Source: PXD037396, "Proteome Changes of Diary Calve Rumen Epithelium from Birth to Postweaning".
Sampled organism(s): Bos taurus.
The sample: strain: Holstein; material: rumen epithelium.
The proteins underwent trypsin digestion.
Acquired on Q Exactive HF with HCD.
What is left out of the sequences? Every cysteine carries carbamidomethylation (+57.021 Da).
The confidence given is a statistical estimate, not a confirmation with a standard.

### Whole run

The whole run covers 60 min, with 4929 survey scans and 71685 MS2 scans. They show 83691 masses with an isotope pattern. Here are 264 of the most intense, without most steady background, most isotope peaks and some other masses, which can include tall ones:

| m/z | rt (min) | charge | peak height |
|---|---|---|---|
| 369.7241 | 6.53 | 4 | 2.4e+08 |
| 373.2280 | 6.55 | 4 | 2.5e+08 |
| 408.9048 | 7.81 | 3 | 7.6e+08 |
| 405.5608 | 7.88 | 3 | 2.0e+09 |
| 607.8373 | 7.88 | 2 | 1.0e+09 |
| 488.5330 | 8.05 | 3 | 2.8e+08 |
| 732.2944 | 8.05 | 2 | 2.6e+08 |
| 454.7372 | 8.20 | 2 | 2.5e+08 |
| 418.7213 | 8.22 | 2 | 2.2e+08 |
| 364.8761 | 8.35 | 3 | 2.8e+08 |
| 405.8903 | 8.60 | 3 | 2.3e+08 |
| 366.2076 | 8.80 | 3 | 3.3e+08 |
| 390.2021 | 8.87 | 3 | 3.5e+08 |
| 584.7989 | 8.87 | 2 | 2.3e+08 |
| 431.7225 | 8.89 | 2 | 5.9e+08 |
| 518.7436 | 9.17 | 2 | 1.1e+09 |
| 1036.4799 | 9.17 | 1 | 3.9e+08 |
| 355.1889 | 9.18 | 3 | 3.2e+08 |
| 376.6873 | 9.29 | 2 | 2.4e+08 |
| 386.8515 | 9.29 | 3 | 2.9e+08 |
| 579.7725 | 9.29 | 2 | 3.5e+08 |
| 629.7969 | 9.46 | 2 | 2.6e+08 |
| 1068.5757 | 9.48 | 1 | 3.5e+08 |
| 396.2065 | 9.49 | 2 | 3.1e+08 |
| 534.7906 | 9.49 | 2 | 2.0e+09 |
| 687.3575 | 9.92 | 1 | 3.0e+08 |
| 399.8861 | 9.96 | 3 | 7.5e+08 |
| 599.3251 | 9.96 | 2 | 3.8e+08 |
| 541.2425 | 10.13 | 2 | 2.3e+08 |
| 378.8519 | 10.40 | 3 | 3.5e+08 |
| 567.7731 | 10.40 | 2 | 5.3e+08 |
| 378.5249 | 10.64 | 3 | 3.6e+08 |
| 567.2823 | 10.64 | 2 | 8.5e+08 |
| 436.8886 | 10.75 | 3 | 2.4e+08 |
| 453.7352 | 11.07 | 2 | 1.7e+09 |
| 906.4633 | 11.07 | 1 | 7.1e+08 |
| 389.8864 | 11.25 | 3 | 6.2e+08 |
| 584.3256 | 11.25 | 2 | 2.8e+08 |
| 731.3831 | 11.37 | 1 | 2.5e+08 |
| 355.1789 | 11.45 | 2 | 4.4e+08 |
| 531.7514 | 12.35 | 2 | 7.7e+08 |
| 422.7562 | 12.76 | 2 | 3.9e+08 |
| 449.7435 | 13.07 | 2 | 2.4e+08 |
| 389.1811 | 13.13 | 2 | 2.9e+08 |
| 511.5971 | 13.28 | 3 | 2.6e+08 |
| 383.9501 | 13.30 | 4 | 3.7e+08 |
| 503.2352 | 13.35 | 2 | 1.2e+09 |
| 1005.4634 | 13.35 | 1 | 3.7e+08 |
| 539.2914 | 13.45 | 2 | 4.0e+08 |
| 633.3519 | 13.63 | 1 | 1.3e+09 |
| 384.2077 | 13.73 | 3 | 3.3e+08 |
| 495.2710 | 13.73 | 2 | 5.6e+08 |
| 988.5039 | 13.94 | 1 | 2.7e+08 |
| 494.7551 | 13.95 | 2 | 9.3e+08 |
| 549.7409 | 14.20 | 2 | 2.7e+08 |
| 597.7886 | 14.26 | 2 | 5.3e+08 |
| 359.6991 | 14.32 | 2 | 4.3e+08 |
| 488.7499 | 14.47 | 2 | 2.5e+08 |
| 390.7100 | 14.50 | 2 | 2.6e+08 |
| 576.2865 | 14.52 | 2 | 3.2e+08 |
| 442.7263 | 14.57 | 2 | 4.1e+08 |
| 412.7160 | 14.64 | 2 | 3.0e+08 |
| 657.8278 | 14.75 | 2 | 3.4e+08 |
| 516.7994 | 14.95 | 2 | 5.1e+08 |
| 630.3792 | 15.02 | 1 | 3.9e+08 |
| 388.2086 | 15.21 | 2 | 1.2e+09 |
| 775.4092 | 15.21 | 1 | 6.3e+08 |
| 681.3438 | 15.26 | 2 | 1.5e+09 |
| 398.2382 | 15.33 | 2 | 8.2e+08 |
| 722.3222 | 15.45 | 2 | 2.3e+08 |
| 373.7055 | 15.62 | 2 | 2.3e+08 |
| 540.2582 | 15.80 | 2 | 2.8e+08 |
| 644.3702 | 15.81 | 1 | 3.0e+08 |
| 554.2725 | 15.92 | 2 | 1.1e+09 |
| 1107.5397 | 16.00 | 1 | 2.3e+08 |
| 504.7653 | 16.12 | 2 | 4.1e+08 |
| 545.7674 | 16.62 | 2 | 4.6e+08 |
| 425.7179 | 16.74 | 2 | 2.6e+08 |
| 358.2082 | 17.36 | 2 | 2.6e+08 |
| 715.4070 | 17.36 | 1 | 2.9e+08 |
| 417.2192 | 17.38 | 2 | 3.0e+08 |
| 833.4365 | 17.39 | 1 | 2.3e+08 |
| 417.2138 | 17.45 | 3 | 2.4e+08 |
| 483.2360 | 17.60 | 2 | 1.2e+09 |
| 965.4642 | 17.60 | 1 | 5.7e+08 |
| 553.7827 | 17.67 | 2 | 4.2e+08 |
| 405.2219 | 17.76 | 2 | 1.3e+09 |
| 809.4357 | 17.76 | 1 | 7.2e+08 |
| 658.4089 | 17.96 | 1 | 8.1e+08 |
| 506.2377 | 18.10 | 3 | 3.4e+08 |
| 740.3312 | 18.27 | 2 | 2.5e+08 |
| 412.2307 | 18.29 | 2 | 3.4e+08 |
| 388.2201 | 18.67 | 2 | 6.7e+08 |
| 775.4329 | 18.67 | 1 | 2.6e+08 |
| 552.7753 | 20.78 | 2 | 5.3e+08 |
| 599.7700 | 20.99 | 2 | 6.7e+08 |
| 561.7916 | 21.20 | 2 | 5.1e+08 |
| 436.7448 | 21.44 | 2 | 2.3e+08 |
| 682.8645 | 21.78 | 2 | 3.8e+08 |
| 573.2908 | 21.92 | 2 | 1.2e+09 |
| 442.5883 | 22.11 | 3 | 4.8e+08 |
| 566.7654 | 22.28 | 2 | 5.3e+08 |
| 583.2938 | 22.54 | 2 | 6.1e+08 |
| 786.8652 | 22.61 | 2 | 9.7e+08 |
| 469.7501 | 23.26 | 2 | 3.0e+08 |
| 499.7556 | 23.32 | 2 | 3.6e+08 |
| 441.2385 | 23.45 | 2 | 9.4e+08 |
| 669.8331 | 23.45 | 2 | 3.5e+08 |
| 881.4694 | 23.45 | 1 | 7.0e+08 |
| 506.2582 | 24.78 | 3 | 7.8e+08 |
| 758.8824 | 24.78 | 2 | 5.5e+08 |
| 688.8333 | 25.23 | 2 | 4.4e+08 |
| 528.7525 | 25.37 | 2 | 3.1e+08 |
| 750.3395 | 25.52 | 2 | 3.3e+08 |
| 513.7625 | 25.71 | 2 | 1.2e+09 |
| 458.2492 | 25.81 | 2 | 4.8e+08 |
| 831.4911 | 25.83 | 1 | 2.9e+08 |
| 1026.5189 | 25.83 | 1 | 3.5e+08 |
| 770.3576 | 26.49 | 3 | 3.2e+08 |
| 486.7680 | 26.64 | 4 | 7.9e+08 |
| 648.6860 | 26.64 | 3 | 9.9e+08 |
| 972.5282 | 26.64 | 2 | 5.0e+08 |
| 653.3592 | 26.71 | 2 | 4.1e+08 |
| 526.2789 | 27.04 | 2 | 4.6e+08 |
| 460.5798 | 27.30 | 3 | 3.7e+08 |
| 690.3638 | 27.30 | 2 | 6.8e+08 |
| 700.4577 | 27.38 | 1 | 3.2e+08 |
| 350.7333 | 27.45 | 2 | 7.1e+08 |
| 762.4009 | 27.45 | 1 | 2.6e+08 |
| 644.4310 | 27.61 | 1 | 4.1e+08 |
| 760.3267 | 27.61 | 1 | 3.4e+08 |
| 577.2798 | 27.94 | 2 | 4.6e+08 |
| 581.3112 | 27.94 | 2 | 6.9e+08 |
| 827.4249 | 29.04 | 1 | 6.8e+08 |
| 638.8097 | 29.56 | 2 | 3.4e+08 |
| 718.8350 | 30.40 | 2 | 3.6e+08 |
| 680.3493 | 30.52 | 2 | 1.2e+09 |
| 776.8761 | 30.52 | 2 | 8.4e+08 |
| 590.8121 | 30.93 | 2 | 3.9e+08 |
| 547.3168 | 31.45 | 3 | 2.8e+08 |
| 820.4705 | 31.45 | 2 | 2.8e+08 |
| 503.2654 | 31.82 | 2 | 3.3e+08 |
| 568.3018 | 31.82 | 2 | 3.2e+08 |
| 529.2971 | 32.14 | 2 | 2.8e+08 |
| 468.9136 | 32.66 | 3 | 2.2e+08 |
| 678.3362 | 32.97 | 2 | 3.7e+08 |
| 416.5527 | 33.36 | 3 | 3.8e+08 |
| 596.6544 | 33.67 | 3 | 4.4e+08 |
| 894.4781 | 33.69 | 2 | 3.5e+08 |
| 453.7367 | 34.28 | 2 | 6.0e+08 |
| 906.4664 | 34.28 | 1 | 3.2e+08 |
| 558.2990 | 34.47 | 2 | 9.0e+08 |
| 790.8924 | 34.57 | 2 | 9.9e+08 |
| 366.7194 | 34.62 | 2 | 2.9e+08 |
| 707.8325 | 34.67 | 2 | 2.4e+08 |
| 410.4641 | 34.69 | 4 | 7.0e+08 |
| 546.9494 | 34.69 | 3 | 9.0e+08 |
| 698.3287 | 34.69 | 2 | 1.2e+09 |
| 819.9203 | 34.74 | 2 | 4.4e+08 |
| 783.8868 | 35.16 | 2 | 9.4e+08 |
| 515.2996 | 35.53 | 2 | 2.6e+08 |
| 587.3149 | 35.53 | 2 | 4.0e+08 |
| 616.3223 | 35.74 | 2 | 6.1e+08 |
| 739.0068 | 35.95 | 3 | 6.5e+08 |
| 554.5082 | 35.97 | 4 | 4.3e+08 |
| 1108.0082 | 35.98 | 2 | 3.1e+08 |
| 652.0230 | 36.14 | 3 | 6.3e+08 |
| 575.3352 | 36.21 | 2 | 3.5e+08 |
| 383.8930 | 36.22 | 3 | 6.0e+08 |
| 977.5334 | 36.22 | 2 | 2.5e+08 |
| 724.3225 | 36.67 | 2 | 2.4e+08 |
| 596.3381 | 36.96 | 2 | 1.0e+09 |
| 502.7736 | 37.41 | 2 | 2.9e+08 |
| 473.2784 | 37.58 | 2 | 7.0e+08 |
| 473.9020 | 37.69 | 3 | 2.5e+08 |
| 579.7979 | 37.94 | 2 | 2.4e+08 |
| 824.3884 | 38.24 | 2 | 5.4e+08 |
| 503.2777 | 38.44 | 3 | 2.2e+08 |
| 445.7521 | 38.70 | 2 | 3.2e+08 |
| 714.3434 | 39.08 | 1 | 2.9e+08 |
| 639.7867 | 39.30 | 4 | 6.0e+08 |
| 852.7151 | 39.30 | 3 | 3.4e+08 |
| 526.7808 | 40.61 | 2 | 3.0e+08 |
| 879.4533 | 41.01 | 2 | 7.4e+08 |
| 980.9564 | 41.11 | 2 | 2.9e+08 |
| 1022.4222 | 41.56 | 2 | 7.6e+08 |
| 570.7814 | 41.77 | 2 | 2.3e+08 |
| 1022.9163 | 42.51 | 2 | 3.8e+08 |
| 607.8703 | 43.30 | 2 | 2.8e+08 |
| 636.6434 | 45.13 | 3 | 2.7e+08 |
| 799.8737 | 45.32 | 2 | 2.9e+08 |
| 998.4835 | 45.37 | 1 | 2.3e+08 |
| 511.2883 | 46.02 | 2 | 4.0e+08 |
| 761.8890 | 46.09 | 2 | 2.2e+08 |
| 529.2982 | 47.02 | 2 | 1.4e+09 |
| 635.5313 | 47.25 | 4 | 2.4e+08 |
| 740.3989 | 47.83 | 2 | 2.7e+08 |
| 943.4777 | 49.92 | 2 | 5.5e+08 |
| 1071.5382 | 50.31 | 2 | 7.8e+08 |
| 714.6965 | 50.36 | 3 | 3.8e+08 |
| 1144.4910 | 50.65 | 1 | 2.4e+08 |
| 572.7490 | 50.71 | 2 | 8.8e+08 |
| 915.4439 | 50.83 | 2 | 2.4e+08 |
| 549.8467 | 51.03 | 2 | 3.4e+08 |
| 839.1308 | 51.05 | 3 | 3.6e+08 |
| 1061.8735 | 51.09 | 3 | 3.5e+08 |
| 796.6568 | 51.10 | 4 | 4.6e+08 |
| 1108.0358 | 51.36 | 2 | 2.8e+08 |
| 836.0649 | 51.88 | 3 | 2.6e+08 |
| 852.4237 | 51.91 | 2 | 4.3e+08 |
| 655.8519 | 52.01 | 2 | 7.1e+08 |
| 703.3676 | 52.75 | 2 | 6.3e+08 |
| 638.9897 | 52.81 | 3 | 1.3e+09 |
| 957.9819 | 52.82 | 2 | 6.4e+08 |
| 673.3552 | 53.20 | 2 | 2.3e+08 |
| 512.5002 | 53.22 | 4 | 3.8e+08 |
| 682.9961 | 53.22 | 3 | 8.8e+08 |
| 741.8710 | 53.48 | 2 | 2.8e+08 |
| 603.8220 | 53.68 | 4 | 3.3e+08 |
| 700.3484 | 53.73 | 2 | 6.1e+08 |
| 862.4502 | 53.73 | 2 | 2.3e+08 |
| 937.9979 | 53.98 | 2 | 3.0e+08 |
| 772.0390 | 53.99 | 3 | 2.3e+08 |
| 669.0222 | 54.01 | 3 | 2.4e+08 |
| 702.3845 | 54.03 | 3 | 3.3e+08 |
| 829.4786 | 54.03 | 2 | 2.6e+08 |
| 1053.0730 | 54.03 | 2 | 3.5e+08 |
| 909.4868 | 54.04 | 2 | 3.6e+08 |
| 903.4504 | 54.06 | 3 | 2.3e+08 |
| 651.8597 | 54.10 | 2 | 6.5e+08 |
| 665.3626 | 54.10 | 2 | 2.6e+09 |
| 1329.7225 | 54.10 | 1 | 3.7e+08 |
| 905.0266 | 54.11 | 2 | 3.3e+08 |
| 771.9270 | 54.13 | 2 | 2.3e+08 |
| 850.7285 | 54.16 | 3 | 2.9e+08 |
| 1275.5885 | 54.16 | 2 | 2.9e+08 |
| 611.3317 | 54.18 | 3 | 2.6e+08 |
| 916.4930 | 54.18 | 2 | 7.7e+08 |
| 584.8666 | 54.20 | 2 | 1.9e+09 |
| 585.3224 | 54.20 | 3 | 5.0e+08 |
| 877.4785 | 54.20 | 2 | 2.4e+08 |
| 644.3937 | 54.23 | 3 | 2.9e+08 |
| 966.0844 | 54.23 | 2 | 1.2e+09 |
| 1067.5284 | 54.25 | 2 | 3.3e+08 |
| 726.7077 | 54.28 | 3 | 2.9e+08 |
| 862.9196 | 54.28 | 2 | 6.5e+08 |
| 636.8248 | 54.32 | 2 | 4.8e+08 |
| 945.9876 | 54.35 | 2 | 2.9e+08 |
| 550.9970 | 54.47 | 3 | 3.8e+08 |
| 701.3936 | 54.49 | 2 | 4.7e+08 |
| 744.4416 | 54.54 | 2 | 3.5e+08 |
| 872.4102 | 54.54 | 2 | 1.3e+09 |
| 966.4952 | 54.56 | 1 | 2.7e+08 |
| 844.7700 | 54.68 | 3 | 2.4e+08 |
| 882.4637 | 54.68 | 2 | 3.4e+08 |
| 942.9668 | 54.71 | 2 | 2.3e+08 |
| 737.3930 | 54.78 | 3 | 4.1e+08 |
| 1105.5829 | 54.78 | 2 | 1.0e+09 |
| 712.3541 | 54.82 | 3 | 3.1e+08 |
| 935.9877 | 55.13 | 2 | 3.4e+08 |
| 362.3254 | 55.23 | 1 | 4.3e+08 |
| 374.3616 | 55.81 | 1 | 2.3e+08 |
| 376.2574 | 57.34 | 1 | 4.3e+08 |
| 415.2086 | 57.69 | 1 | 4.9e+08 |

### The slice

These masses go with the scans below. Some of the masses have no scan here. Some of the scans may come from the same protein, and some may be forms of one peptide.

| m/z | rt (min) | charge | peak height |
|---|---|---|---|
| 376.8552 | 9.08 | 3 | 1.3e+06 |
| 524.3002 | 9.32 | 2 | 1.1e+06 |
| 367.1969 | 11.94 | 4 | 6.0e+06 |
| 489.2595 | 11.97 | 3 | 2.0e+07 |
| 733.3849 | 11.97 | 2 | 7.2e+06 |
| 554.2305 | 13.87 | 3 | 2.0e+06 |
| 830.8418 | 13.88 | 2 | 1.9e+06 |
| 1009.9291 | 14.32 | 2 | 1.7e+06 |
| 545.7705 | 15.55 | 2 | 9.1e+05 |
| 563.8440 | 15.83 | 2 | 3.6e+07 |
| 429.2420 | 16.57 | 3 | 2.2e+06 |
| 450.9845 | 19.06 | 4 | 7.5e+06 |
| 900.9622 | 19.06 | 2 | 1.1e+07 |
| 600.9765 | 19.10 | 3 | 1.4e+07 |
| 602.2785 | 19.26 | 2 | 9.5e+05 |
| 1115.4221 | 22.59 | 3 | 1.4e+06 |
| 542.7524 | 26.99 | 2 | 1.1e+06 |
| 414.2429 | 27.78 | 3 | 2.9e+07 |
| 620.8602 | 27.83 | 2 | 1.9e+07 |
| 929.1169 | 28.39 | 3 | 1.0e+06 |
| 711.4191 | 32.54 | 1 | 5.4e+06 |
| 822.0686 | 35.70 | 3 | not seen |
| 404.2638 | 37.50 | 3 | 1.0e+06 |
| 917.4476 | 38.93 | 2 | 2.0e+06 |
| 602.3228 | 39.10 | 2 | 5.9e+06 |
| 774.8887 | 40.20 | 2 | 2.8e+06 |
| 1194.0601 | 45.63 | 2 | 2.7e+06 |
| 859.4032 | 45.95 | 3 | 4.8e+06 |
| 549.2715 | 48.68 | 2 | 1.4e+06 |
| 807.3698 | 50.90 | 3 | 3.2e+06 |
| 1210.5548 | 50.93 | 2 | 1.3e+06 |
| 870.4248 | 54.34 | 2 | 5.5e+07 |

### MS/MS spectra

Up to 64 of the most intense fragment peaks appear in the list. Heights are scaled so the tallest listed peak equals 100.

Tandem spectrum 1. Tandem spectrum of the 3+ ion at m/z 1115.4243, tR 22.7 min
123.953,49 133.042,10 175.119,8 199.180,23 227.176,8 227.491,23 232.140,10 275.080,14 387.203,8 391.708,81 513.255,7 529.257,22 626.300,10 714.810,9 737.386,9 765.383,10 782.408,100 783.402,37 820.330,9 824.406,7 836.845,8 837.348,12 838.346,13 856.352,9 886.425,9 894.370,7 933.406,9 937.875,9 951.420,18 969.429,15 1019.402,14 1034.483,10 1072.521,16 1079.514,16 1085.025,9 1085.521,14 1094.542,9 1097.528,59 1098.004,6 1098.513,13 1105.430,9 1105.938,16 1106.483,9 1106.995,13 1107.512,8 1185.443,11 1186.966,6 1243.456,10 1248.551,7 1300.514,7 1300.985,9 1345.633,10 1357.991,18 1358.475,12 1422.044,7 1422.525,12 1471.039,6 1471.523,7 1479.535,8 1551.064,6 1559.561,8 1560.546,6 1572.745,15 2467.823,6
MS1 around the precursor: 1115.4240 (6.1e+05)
Peaks accounted for:
immonium C(cam)	133.042
y1	175.119
a2	199.180
b2	227.176
int(CN)	275.080
b3	387.203
y6^2+	391.708
y8^2+	513.255
y4	529.257
y11^2+	714.810
y6-17	765.383
y6	782.408
y13^2+	836.845
y13^2+ M+1	837.348
y14^2+	894.370
y15^2+	937.875
y16^2+	1019.402
y18^2+	1105.430
y18^2+ M+1	1105.938
y19^2+	1185.443
y22^2+	1357.991
y23^2+	1422.525
y24-17^2+	1471.039
y24^2+	1479.535
y25^2+	1559.561
Best candidate: LLCNEDN(deam)DCGDYSDEDNCEQDPRPPCR
Match probability: 70%
Also possible: other [30%]
Protein: Complement component C9 (C9, Q3MHN2), if the peptide is right

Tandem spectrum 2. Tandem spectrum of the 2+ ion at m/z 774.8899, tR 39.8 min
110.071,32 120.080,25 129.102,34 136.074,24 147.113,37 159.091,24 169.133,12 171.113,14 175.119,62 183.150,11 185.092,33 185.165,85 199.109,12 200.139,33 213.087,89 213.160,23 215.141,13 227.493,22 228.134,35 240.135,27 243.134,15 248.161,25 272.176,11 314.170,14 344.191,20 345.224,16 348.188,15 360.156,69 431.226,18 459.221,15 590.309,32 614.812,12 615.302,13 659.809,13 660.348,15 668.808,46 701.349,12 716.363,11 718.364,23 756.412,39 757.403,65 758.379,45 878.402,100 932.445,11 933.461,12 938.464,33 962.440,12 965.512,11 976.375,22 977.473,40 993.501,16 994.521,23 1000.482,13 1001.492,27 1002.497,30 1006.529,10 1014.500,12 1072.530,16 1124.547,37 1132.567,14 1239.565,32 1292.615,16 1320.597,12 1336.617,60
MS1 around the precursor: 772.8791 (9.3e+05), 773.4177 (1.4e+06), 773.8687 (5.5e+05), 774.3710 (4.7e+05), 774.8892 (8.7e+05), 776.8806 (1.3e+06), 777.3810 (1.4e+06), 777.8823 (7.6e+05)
Peaks accounted for:
immonium F	120.080
y1-18	129.102
y1	147.113
a2	185.165
b2	213.160
y2	248.161
int(PDF)	360.156
int(PDFV)	459.221
y6	590.309
y12-18^2+	659.809
y12^2+	668.808
y7-17	701.349
y13-18^2+	716.363
y7	718.364
y8	878.402
y9	977.473
y10	1124.547
y11	1239.565
y12	1336.617
Best candidate: VIPDFVCQGGDITK
Match probability: 99%
Also possible: none
Protein: E3 SUMO-protein ligase RanBP2 (RANBP2, A0A3Q1LLS4)

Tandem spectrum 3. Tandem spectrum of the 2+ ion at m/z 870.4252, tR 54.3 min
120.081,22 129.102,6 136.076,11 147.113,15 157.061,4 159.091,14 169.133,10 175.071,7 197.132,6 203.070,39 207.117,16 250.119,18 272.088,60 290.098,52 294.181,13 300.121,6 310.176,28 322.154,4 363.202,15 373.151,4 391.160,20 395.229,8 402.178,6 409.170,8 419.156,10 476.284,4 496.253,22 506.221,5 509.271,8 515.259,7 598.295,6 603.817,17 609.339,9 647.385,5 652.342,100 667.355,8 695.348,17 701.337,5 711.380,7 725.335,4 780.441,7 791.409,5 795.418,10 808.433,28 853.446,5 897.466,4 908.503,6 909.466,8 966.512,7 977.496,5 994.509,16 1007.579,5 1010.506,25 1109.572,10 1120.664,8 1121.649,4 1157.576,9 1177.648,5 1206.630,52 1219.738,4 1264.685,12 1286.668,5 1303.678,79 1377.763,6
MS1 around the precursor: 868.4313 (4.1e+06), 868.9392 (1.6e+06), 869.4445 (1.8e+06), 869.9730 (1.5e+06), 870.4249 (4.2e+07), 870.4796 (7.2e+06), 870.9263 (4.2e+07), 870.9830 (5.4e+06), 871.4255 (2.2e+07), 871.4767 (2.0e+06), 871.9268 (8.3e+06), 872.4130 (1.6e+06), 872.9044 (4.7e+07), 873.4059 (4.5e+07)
Peaks accounted for:
immonium F	120.081
y1-18	129.102
immonium Y	136.076
y1	147.113
immonium W	159.091
a2	175.071
b2	203.070
b3-18	272.088
b3	290.098
int(PPV)	294.181
y2	310.176
int(PPVT)	395.229
int(TNW)	402.178
b4-18	419.156
y3	496.253
int(PPVTN)	509.271
int(TNWL)	515.259
int(PVTNW)	598.295
y9^2+	603.817
y4	609.339
y10^2+	652.342
int(PPVTNW)	695.348
int(PVTNWL)	711.380
y5	795.418
y6	909.466
y7	1010.506
y8	1109.572
y9	1206.630
y10-17	1286.668
y10	1303.678
Best candidate: SDSFPPVTNWLWYK
Match probability: 99%
Also possible: none
Protein: Basigin (BSG, F6RFP6)

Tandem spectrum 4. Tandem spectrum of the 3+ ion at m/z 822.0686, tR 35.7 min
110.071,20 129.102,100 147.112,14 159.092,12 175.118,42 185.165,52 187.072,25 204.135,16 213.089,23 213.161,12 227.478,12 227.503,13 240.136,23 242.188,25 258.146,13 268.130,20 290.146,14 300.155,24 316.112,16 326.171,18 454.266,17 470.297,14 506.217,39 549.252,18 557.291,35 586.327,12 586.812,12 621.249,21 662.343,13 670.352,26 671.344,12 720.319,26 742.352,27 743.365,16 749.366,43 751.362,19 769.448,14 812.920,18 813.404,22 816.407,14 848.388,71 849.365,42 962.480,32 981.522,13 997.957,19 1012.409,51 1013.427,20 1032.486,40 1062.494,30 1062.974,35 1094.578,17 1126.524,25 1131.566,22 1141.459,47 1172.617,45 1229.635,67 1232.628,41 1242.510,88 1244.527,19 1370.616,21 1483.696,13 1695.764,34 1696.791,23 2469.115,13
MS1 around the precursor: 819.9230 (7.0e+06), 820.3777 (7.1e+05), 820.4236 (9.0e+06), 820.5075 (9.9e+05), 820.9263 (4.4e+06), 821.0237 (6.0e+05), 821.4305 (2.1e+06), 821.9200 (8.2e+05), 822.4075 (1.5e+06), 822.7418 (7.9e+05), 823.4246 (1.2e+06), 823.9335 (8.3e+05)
Peaks accounted for:
y1	175.118
a2	185.165
int(DA)	187.072
int(PD)	213.089
b2	213.161
int(KE-18)	240.136
int(LK)	242.188
int(KE)	258.146
y2	290.146
int(DAL)	300.155
int(EDA)	316.112
int(LPD)	326.171
int(PDLK)	454.266
b4	470.297
y4	506.217
y5	621.249
y6	720.319
y12^2+	742.352
y19^3+	751.362
b7	769.448
precursor-17^3+	816.407
y14^2+	848.388
y7	849.365
b9	981.522
y17^2+	997.957
y8	1012.409
y18^2+	1062.494
y19^2+	1126.524
y9	1141.459
y10	1242.510
y11	1370.616
y12	1483.696
y14	1695.764
Best candidate: VLKEDALPDLKTEYEVDSEDR
Match probability: 99%
Also possible: none
Protein: Basigin (BSG, F6RFP6)

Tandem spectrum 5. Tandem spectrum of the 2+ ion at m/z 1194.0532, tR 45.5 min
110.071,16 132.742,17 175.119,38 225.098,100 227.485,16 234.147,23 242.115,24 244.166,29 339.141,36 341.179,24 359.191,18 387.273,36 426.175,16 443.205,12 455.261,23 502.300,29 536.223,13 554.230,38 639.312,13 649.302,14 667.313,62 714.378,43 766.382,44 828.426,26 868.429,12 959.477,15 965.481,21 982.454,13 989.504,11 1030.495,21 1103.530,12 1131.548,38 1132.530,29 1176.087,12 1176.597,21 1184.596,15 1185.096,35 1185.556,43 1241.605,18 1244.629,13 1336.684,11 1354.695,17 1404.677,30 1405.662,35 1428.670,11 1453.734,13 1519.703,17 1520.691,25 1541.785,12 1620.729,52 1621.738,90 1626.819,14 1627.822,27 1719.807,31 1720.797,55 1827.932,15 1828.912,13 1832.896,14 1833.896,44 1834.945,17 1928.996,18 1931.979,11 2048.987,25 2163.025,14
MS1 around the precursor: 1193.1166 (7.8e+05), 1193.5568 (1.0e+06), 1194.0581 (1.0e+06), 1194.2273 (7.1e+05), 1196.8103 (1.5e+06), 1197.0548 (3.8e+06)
Peaks accounted for:
immonium H	110.071
y1	175.119
b2	225.098
b3	339.141
y3	387.273
b4	426.175
y4	502.300
b5-18	536.223
b5	554.230
b6-18	649.302
b6	667.313
y6	714.378
b7	766.382
y7	828.426
y8	959.477
b9	982.454
y9	1030.495
y10	1131.548
y11	1244.629
y12	1404.677
y13	1519.703
y14	1620.729
y14 M+1	1621.738
y15	1719.807
y15 M+1	1720.797
y16	1832.896
y16 M+1	1833.896
Best candidate: SHNSQLVTDCITAMNPDDVLR picked at isotope +1
Match probability: 60%
Also possible: other [40%]
Protein: 3'(2'),5'-bisphosphate nucleotidase 1 (BPNT1, Q3ZCK3), if the peptide is right

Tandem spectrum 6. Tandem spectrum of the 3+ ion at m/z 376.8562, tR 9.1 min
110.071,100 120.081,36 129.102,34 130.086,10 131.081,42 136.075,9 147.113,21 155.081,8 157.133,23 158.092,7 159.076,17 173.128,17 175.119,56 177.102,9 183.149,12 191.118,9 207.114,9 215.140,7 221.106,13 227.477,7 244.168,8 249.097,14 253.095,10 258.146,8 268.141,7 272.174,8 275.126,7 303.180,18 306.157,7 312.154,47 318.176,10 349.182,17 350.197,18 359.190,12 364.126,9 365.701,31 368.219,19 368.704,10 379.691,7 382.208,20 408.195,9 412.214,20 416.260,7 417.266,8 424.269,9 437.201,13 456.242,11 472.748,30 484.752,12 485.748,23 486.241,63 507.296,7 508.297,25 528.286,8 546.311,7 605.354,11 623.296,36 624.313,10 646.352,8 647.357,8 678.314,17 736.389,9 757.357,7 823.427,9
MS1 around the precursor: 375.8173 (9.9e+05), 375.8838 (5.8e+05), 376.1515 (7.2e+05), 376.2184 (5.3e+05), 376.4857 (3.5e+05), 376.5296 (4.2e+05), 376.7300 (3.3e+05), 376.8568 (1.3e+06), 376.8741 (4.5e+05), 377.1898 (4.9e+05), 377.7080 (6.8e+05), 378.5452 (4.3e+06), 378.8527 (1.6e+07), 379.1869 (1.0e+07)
Peaks accounted for:
immonium H	110.071
immonium F	120.081
a2	131.081
y1-17	158.092
b2	159.076
y1	175.119
int(HH)	275.126
y5^2+	312.154
y3	349.182
y7^2+	412.214
y8^2+	485.748
y4	486.241
y5	623.296
y6	736.389
y7	823.427
Best candidate: SAFSIHHSSR
Match probability: 99%
Also possible: none
Protein: Sad1 and UNC84 domain containing 1 (SUN1, A0AAA9TPL0)

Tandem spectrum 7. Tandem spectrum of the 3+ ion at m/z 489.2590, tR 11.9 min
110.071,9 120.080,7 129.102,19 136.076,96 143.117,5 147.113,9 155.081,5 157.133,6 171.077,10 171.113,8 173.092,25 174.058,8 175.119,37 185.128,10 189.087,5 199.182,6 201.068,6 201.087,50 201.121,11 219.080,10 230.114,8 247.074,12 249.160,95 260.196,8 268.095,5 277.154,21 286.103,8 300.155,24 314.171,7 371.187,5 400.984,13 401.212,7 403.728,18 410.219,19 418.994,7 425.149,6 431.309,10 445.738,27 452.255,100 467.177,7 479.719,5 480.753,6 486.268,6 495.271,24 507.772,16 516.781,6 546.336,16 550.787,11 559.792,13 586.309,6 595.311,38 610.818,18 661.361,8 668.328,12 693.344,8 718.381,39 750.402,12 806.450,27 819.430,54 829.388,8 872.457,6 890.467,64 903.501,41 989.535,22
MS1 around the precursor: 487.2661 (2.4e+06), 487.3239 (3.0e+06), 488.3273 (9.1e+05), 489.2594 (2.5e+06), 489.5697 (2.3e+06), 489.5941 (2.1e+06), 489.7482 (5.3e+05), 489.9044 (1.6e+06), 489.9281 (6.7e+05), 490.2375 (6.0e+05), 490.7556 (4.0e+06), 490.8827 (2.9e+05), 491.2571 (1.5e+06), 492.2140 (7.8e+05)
Peaks accounted for:
immonium Y	136.076
int(VA-28)	143.117
int(AT-18)	155.081
int(LA-28)	157.133
int(VA)	171.113
int(AT)	173.092
y1	175.119
int(LA)	185.128
int(AE)	201.087
int(ATG)	230.114
a2	249.160
b2	277.154
int(AEV)	300.155
int(LAE)	314.171
y7-18^2+	401.212
y7^2+	410.219
y3	431.309
y8^2+	445.738
y9-18^2+	486.268
y9^2+	495.271
y4	546.336
y10-18^2+	550.787
y10^2+	559.792
y11-18^2+	586.309
y11^2+	595.311
y5	661.361
y6	718.381
y7	819.430
y8-18	872.457
y8	890.467
y9	989.535
Best candidate: YLAEVATGDDKKR
Match probability: 99%
Also possible: none
Protein: 14-3-3 protein sigma (SFN, Q0VC36)

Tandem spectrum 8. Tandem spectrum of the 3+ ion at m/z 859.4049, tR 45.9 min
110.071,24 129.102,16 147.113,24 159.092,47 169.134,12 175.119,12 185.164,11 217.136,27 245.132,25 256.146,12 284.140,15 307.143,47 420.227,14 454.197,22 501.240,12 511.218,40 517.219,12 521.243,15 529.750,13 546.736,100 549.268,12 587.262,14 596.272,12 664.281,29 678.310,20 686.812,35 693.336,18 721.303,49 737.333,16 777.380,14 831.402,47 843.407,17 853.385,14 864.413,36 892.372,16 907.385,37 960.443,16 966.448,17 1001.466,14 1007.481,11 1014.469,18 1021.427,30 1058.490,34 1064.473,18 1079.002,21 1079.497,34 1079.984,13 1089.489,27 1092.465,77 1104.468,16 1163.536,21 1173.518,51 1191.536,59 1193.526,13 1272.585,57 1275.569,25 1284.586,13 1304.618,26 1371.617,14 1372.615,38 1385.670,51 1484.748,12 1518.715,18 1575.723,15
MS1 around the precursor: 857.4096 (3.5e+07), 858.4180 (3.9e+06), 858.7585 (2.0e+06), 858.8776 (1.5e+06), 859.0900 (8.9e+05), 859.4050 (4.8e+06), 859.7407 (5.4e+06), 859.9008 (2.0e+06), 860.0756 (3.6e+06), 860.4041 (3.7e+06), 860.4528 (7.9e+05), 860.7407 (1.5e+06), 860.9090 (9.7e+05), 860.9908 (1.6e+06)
Peaks accounted for:
immonium H	110.071
y1-18	129.102
y1	147.113
immonium W	159.092
y2	307.143
y3	420.227
b7^2+	454.197
y8^2+	501.240
b8^2+	511.218
b4	517.219
y9^2+	529.750
b9^2+	546.736
y4	549.268
y10^2+	587.262
b10^2+	596.272
b5	664.281
y5	678.310
y12^2+	693.336
b6	721.303
y6	777.380
y7	864.413
b7	907.385
y8	1001.466
b18^2+	1014.469
b8	1021.427
y9	1058.490
a9	1064.473
b19^2+	1079.002
b19^2+ M+1	1079.497
b9	1092.465
a10	1163.536
y10	1173.518
b10	1191.536
y11	1272.585
b11	1304.618
y12	1385.670
y13	1484.748
b13	1518.715
b14	1575.723
Best candidate: RCEAFGWNAVIVDGHSVEELCK
Match probability: 99%
Also possible: none
Protein: Transketolase (TKT, Q6B855)

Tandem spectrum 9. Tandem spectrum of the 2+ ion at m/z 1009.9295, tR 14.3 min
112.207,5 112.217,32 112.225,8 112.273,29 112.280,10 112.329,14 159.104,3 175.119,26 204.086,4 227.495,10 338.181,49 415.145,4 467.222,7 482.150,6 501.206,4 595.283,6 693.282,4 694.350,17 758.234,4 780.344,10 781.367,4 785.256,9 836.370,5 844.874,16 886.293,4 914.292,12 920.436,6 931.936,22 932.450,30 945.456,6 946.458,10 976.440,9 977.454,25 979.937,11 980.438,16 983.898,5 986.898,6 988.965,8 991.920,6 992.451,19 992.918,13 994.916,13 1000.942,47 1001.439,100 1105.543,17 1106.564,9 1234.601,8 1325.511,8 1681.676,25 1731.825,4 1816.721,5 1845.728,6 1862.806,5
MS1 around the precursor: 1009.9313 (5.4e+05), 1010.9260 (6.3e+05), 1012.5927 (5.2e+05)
Peaks accounted for:
y1	175.119
y2	338.181
y3	467.222
b4	482.150
y4	595.283
y5	694.350
b7	785.256
b8	914.292
y7	920.436
y8	977.454
precursor-18^2+	1000.942
precursor-18^2+ M+1	1001.439
y9	1105.543
y10	1234.601
b12	1325.511
b15	1681.676
Best candidate: SNEESSEEKGPEVQEYR plus a sodium ion in place of a proton (+21.982 Da), site not determined
Match probability: 90%
Also possible: none
Protein: 14-3-3 protein sigma (SFN, Q0VC36)

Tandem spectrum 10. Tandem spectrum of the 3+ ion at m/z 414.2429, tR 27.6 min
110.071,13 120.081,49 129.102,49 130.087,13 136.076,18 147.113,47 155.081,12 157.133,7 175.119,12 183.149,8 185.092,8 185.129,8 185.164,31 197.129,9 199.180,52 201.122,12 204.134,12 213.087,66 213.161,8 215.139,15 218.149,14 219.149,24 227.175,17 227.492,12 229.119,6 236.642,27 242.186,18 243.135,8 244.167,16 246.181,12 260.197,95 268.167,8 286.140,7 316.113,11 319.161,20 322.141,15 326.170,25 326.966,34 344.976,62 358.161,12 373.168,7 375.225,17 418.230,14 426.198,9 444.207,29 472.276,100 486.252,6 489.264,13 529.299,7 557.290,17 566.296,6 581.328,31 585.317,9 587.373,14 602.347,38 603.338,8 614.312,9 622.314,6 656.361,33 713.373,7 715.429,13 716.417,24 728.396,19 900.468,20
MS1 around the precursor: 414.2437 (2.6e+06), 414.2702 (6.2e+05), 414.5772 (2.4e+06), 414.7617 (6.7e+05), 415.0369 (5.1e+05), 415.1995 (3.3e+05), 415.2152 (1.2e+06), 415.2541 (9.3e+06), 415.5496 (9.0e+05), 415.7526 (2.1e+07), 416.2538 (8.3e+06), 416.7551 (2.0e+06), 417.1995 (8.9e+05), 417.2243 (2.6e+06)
Relative to scan 4, the neutral mass is about 1223.48 Da lighter. Shared peaks include that scan's b2. Moved by the same mass, divided by the ion's charge: that scan's y14 to 472.276 (y4 here), y14^2+ to 236.642 (y4^2+ here).
Peaks accounted for:
y1-18	129.102
y1-17	130.087
y1	147.113
a2	185.164
b2	213.161
y4^2+	236.642
y2-18	242.186
y2	260.197
int(EDA)	316.113
int(LPD)	326.170
y3	375.225
int(KEDA)	444.207
y4	472.276
int(LKED)	486.252
b6	656.361
y8	900.468
Best candidate: VLKEDALPDLK
Match probability: 99%
Also possible: none
Protein: Basigin (BSG, F6RFP6)

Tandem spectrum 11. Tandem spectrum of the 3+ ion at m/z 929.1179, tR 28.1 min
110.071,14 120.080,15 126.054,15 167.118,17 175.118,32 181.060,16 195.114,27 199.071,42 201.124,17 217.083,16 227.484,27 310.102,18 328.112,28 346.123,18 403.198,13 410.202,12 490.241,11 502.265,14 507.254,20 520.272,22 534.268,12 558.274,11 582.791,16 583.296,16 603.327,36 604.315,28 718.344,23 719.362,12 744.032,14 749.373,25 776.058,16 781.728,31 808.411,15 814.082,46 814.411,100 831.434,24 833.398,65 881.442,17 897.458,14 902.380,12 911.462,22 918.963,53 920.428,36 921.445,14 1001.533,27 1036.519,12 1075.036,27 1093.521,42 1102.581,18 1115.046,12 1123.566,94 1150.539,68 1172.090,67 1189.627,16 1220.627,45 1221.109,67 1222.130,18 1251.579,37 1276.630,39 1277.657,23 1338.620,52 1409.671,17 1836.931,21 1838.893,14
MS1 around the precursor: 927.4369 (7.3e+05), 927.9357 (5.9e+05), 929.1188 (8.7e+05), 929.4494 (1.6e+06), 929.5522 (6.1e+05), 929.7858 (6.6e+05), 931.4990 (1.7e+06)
Peaks accounted for:
immonium H	110.071
int(PP-28)	167.118
y1	175.118
int(PP)	195.114
b2-18	199.071
b2	217.083
b3-18	328.112
b3	346.123
int(PPSQ)	410.202
y4	502.265
int(PPPSQ)	507.254
y5	603.327
y6	718.344
y23^3+	814.082
y7-17	814.411
y7	831.434
y17^2+	918.963
y9	1001.533
y20^2+	1075.036
y10	1102.581
y21-17^2+	1115.046
y21^2+	1123.566
y22^2+	1172.090
y11	1189.627
y23^2+	1220.627
y12	1276.630
y17	1836.931
Best candidate: (ac)-SSEPPPPSQPPTHQSSTGLLDTQQAR
Match probability: 99%
Also possible: none
Protein: Calcium regulated heat stable protein 1 (CARHSP1, A0AAA9TBX6)
Likely interfering peptide: VTFTASTGPYPSESANTK (2+, m/z 929.45): b2 201.124, y5 520.272, y8 833.398, y10 1093.521, y11 1150.539, y12 1251.579, b13 1338.620

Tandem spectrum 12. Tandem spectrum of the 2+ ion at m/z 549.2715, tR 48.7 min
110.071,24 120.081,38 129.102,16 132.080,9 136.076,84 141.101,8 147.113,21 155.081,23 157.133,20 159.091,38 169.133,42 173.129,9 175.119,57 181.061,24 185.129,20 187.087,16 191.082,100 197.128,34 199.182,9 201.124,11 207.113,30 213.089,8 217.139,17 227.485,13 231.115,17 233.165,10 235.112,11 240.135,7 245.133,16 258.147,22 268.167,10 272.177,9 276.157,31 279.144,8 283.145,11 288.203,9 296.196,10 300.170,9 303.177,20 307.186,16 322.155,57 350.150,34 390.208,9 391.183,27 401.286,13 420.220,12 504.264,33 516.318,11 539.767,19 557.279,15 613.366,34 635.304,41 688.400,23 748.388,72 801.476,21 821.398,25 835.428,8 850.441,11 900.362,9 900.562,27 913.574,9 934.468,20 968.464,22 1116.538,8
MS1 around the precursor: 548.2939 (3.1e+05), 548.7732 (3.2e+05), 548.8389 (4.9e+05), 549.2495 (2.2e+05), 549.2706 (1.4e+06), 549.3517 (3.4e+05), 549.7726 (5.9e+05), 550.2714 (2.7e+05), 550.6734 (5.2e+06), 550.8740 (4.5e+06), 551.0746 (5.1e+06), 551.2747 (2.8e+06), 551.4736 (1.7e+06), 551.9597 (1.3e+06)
Peaks accounted for:
y1-18	129.102
immonium Y	136.076
y1	147.113
immonium W	159.091
y2-18	258.147
y2	276.157
a2	322.155
b2	350.150
y3	391.183
y4	504.264
y5	635.304
y6	748.388
y7	934.468
Best candidate: YWLMLDEK
Match probability: 99%
Also possible: none
Protein: Prostaglandin E synthase 2 (PTGES2, Q66LN0)

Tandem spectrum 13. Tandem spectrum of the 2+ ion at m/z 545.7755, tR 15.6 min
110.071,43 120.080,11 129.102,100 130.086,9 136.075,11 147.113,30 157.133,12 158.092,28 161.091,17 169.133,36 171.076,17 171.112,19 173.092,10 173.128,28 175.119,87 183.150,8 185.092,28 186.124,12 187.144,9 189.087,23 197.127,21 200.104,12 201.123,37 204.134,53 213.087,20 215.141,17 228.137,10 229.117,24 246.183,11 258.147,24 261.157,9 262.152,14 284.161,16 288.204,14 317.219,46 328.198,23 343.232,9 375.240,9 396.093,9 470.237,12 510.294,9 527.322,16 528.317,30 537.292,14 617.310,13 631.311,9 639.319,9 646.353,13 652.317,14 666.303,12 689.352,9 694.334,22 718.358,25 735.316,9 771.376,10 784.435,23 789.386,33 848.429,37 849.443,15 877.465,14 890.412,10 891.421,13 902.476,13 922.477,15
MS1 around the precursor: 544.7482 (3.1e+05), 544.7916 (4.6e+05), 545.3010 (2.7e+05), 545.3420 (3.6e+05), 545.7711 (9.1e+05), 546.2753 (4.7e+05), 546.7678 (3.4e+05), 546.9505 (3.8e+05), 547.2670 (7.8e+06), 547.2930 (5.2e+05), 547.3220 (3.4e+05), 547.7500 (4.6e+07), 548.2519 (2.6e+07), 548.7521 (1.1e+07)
Peaks accounted for:
immonium H	110.071
immonium F	120.080
y1-18	129.102
y1-17	130.086
y1	147.113
a2	161.091
b2-18	171.076
y2-18	186.124
b2	189.087
y2	204.134
b3-18	284.161
y4	470.237
y5	617.310
y6	718.358
y7-18	771.376
y7	789.386
y8	902.476
Best candidate: TSLATFHEGK
Match probability: 90%
Also possible: none
Protein: WD repeat and FYVE domain-containing protein 1 (WDFY1, Q2KIY3)

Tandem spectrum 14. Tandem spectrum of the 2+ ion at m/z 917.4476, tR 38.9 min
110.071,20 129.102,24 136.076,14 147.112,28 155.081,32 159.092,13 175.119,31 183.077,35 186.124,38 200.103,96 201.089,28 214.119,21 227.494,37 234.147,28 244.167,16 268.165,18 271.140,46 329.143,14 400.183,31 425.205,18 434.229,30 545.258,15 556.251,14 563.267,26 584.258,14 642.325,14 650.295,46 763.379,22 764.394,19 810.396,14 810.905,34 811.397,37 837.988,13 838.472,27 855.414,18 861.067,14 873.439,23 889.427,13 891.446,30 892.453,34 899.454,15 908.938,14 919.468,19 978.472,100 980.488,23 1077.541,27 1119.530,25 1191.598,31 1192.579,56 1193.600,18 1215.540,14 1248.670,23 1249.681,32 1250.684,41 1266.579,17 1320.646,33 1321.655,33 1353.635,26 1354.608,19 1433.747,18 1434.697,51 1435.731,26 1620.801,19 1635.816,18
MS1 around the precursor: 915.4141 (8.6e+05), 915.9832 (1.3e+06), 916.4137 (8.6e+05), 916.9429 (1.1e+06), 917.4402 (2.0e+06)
Peaks accounted for:
y1-18	129.102
y1	147.112
b2-17	183.077
b2	200.103
y2	234.147
b3	271.140
int(QAE)	329.143
b4	400.183
y4	434.229
y5-18	545.258
y5	563.267
y6	650.295
y7	763.379
b8	855.414
y9-18	873.439
y9	891.446
y9 M+1	892.453
y10	978.472
y11	1077.541
y12	1191.598
y13	1320.646
y13 M+1	1321.655
Best candidate: AQAELENVSGALSEAESK picked at isotope +1
Match probability: 90%
Also possible: none
Protein: Myosin heavy chain 14 (MYH14, A0AAA9S4Q7)

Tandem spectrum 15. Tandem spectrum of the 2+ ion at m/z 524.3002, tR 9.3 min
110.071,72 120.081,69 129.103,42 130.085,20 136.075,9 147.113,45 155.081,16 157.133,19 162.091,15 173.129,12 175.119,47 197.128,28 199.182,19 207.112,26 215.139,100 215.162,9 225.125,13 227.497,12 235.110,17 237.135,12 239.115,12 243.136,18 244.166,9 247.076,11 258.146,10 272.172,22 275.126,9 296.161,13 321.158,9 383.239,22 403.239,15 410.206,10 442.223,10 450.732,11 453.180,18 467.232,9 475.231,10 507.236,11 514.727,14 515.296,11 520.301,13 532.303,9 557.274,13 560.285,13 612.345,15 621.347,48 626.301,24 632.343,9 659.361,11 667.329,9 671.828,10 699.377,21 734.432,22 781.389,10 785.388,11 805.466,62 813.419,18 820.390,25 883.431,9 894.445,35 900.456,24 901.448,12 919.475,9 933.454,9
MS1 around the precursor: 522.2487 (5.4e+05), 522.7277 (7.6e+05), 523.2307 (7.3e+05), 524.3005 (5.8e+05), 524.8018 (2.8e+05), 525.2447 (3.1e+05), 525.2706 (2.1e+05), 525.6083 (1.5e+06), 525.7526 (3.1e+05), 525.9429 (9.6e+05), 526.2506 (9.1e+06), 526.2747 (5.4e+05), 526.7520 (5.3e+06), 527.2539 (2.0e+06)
Peaks accounted for:
immonium H	110.071
y1-18	129.103
y1-17	130.085
y1	147.113
a2	215.139
b2-18	225.125
b2	243.136
b3-18	296.161
y3	383.239
y7^2+	403.239
precursor-18^2+	515.296
y4	520.301
y5	621.347
y6	734.432
y7	805.466
Best candidate: EIAITHHVK
Match probability: 99%
Also possible: none
Protein: Ribosomal protein S6 kinase (RPS6KA3, A0A3Q1LHD8)

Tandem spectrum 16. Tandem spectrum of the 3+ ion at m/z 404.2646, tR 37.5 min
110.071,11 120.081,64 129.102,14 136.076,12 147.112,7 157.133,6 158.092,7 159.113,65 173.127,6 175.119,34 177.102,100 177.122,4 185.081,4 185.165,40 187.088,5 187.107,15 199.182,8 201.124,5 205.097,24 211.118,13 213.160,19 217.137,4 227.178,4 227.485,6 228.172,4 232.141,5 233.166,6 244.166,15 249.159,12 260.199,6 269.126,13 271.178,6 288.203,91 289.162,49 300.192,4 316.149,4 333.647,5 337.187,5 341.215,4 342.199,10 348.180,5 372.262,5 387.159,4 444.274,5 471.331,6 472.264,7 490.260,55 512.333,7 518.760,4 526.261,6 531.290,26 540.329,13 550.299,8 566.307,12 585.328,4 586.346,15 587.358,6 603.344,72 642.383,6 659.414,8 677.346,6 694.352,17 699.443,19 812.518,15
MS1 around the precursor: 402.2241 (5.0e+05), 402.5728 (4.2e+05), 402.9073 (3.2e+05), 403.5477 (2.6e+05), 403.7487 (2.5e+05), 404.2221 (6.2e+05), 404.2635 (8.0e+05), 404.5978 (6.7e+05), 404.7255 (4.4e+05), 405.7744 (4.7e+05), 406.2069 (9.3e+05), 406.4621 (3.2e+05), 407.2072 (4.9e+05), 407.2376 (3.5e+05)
Peaks accounted for:
y1-18	129.102
y1	147.112
a2	159.113
b2	187.107
y2	244.166
b3	300.192
y6-18^2+	341.215
y3	372.262
y4	471.331
y5	586.346
y6	699.443
y7	812.518
Best candidate: SVLVIIDVKPK
Match probability: 99%
Also possible: none
Protein: 26S proteasome non-ATPase regulatory subunit 7 (PSMD7, Q3ZBD0)

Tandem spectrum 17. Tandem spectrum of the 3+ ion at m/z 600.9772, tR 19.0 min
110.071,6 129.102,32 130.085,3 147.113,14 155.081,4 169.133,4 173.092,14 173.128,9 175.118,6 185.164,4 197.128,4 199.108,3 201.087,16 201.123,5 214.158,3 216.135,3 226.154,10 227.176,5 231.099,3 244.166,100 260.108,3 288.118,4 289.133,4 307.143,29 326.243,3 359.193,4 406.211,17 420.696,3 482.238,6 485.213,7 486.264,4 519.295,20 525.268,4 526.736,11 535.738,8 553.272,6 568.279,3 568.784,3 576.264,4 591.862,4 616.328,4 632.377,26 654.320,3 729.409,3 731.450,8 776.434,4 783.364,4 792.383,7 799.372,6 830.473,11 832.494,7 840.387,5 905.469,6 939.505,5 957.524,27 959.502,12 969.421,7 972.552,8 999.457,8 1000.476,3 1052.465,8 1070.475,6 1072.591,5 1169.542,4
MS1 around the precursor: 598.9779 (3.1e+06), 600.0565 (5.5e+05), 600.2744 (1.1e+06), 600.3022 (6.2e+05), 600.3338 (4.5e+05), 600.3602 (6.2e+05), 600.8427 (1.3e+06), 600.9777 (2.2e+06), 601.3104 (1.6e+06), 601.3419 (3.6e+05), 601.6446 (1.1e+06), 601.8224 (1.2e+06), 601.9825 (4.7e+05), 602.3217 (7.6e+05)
Peaks accounted for:
immonium H	110.071
y1-18	129.102
y1-17	130.085
y1	147.113
b3^2+	173.092
b2-17	199.108
b2	216.135
int(TEG)	288.118
y2-18	289.133
y2	307.143
int(VIL)	326.243
y3	406.211
b8^2+	420.696
b4	482.238
b9^2+	485.213
y4	519.295
b10-18^2+	526.736
b10^2+	535.738
b5	553.272
b11-18^2+	576.264
y5	632.377
b6	654.320
y6	731.450
b7	783.364
y7	832.494
b8	840.387
b9	969.421
b10-18	1052.465
b10	1070.475
b11	1169.542
Best candidate: KSEHATEGETVILVCK
Match probability: 99%
Also possible: none
Protein: Basigin (BSG, F6RFP6)
Likely interfering peptide: KLTELGTVDPK (2+, m/z 600.84): y2 244.166, y3 359.193, y6 616.328, y7 729.409, b9 957.524, y9 959.502, y10 1072.591

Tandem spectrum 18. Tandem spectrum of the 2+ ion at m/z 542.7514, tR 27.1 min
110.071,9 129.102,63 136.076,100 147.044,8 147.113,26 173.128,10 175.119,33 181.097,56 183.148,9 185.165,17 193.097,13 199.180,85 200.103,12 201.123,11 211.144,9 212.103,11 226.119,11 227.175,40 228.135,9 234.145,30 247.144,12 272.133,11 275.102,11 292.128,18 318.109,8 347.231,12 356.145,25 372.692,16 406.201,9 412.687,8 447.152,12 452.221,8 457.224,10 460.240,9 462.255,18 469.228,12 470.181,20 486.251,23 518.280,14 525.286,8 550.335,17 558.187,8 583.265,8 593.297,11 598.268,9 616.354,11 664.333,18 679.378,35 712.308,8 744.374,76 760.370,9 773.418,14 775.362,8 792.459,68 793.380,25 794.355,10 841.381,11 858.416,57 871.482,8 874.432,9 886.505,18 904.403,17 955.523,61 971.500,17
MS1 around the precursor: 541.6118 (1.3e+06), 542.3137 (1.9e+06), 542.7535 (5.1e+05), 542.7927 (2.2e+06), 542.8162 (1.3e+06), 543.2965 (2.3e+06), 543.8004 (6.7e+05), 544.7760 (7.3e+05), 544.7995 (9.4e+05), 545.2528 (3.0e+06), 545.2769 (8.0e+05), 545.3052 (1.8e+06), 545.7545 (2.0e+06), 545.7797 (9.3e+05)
Peaks accounted for:
y1-18	129.102
immonium Y	136.076
y1	147.113
y2	234.145
b2-17	275.102
b2	292.128
int(AMD)	318.109
y3	347.231
int(EAMD)	447.152
y8-18^2+	452.221
y4	462.255
y5	593.297
y6	664.333
y7-18	775.362
y7	793.380
y8-17	904.403
Best candidate: YQEAMDISK
Match probability: 99%
Also possible: none
Protein: 14-3-3 protein sigma (SFN, Q0VC36)

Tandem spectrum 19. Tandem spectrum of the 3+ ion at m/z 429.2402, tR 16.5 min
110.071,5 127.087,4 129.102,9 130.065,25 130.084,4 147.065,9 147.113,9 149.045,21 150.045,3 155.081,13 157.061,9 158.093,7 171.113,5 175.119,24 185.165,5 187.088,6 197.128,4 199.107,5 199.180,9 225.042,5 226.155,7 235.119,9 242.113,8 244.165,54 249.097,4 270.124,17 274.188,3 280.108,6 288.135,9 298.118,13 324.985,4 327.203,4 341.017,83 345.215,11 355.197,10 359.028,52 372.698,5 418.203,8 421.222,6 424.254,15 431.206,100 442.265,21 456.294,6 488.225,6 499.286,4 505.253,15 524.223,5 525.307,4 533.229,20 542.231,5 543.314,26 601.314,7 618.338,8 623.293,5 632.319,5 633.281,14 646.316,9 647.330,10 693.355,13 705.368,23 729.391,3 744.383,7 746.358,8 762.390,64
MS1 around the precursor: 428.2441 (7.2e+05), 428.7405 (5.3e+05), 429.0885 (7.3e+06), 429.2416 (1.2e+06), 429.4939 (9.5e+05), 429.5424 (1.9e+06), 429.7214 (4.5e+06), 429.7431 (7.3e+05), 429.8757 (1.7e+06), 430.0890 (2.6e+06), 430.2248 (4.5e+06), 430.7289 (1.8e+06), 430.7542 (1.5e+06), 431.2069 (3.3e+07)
Peaks accounted for:
y1-18	129.102
y1-17	130.084
y1	147.113
b2-18	197.128
y2-18	226.155
y2	244.165
y3-18	327.203
y3	345.215
b4-18	424.254
b4	442.265
b5-18	525.307
b5	543.314
Best candidate: LTQVTAETPTPK
Match probability: 85%
Also possible: other [15%]
Protein: Tetranectin (CLEC3B, Q2KIS7)

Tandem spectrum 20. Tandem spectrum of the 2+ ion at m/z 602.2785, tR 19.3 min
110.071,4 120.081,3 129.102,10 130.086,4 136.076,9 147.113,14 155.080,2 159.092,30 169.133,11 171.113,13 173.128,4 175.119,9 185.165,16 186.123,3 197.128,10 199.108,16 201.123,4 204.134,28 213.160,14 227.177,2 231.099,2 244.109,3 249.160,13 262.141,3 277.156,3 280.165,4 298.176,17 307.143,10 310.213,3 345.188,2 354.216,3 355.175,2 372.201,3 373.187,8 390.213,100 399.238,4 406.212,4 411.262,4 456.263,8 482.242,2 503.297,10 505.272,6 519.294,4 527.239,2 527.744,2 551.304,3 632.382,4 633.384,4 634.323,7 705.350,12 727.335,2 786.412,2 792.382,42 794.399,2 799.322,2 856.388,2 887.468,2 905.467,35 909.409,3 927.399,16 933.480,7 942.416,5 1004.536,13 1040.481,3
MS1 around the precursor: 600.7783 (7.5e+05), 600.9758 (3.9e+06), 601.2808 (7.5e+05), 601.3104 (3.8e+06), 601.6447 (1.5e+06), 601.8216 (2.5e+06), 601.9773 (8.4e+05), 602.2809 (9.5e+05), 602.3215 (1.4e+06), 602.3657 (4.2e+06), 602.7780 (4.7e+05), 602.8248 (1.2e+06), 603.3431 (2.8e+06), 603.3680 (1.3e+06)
Peaks accounted for:
y1-18	129.102
y1-17	130.086
immonium Y	136.076
y1	147.113
a2	249.160
y2	262.141
b2	277.156
y7	727.335
y9-18	909.409
y9	927.399
b9	942.416
y10	1040.481
Best candidate: YLAEVATGDDK with a sodium ion in place of a proton (+21.982 Da) (unlocalised)
Match probability: 40%
Also possible: other [60%]
Protein: 14-3-3 protein sigma (SFN, Q0VC36), if the peptide is right

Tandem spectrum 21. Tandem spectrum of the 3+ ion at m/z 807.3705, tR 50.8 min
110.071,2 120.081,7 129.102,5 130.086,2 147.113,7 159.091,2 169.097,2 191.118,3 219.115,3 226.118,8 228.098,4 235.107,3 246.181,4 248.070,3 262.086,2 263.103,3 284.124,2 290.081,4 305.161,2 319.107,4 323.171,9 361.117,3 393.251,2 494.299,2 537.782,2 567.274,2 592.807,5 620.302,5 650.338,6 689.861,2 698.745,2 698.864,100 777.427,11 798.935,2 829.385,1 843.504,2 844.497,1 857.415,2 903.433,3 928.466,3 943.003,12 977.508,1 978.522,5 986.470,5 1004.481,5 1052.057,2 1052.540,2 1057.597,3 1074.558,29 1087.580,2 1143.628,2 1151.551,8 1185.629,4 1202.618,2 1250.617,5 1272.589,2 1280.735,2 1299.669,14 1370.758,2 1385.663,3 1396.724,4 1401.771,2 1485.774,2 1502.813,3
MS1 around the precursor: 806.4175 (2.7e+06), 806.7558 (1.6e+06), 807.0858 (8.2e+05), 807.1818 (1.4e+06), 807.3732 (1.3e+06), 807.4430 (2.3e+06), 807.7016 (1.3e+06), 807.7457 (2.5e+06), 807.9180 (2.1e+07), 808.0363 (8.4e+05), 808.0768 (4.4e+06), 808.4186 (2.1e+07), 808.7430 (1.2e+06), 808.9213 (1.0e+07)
Compared with scan 8, this peptide measures about 156.10 Da lighter. Shared peaks include scan 8's y1, y11 and y12. Moved by the same mass: that scan's b4 to 361.117 (b3 here).
Peaks accounted for:
immonium H	110.071
immonium F	120.081
y1-18	129.102
y1-17	130.086
y1	147.113
immonium W	159.091
a2	262.086
b2	290.081
b3	361.117
y11	1272.589
y12	1385.663
Best candidate: CEAFGWNAVIVDGHSVEELCK
Match probability: 90%
Also possible: none
Protein: Transketolase (TKT, Q6B855)
Likely interfering peptide: FAPPQPAEPWTFVK (2+, m/z 807.92): b2 219.115, y2 246.181, y3 393.251, y4 494.299, y6 777.427, y8 977.508, y9 1074.558, y10 1202.618, y11 1299.669, y12 1396.724

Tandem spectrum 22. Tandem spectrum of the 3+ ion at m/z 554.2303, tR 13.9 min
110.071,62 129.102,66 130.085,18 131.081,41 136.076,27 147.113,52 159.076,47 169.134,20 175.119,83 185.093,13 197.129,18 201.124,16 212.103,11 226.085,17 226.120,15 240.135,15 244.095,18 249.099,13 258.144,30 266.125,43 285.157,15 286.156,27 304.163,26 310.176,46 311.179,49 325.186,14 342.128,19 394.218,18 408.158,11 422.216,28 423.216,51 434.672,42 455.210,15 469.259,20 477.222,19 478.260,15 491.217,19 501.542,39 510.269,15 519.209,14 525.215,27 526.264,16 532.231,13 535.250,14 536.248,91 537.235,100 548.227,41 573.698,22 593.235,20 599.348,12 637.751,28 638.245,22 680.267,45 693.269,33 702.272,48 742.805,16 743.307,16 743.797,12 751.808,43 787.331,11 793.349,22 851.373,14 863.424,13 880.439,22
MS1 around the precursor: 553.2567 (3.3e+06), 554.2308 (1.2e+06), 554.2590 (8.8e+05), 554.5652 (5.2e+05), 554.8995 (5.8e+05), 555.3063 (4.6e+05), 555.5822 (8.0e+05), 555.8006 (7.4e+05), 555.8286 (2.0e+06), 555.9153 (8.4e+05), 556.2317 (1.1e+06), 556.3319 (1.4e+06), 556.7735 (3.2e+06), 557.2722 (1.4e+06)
Peaks accounted for:
a2	131.081
b2	159.076
y1	175.119
b3-18	240.135
b3	258.144
y2-18	286.156
y2	304.163
b8^2+	434.672
b9^2+	491.217
y12^3+	501.542
precursor-18^3+	548.227
y9^2+	573.698
y4	593.235
y10^2+	637.751
y5	680.267
y11-18^2+	693.269
y11^2+	702.272
y12-18^2+	742.805
y12-17^2+	743.307
b13^2+	743.797
y12^2+	751.808
y13^2+	787.331
y6	793.349
Best candidate: SAVEKGEELSCEER with a calcium ion in place of two protons (+37.947 Da) (unlocalised)
Match probability: 90%
Also possible: none
Protein: 14-3-3 protein sigma (SFN, Q0VC36)

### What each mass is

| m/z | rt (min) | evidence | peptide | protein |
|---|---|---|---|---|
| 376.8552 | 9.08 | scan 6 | SAFSIHHSSR | SUN1 |
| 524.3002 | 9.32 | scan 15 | EIAITHHVK | RPS6KA3 |
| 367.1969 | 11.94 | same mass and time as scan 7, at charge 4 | YLAEVATGDDKKR | SFN |
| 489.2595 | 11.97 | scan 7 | YLAEVATGDDKKR | SFN |
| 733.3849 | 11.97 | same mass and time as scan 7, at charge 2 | YLAEVATGDDKKR | SFN |
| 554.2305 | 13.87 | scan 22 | SAVEKGEELSCEER plus a calcium ion in place of two protons (+37.947 Da), site not determined | SFN |
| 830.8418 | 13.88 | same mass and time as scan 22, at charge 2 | SAVEKGEELSCEER + a calcium ion in place of two protons (+37.947 Da) (site open) | SFN |
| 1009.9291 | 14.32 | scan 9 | SNEESSEEKGPEVQEYR plus a sodium ion in place of a proton (+21.982 Da), site not determined | SFN |
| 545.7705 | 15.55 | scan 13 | TSLATFHEGK | WDFY1 |
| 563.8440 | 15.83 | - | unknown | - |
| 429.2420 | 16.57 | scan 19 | LTQVTAETPTPK | CLEC3B |
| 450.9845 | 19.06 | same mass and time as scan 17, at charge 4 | KSEHATEGETVILVCK | BSG |
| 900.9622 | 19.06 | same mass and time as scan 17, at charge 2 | KSEHATEGETVILVCK | BSG |
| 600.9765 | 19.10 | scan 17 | KSEHATEGETVILVCK | BSG |
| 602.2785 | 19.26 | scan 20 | YLAEVATGDDK and a sodium ion in place of a proton (+21.982 Da), position not fixed by the fragments (only a guess) | SFN, if the peptide is right |
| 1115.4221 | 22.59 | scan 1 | LLCNEDN(deam)DCGDYSDEDNCEQDPRPPCR (uncertain) | C9, if the peptide is right |
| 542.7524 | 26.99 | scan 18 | YQEAMDISK | SFN |
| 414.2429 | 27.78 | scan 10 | VLKEDALPDLK | BSG |
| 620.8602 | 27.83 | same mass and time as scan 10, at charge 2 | VLKEDALPDLK | BSG |
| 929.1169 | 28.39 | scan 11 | (ac)-SSEPPPPSQPPTHQSSTGLLDTQQAR | CARHSP1 |
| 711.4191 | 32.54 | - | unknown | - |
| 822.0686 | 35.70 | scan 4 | VLKEDALPDLKTEYEVDSEDR | BSG |
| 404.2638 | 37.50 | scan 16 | SVLVIIDVKPK | PSMD7 |
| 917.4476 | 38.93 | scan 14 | AQAELENVSGALSEAESK picked at isotope +1 | MYH14 |
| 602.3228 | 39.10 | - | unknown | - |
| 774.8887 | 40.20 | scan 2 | VIPDFVCQGGDITK | RANBP2 |
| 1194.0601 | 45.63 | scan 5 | SHNSQLVTDCITAMNPDDVLR picked at isotope +1 (uncertain) | BPNT1, if the peptide is right |
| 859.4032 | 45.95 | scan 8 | RCEAFGWNAVIVDGHSVEELCK | TKT |
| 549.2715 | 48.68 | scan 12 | YWLMLDEK | PTGES2 |
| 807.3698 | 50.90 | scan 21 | CEAFGWNAVIVDGHSVEELCK | TKT |
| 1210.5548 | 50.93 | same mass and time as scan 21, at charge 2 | CEAFGWNAVIVDGHSVEELCK | TKT |
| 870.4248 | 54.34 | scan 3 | SDSFPPVTNWLWYK | BSG |

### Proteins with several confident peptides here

- Scans 3, 4, 10 and 17: 4 peptides of Basigin (BSG, F6RFP6). These scans cover residues 110-130 and 161-190 of its 320 residues.
- Scans 7, 9, 18 and 22: 4 peptides of 14-3-3 protein sigma (SFN, Q0VC36). These scans cover residues 28-41, 69-85, 130-142 and 151-159 of its 248 residues. Scan 20 may belong here too.
- Scans 8 and 21: 2 peptides of Transketolase (TKT, Q6B855). These scans cover residues 205-226 of its 623 residues.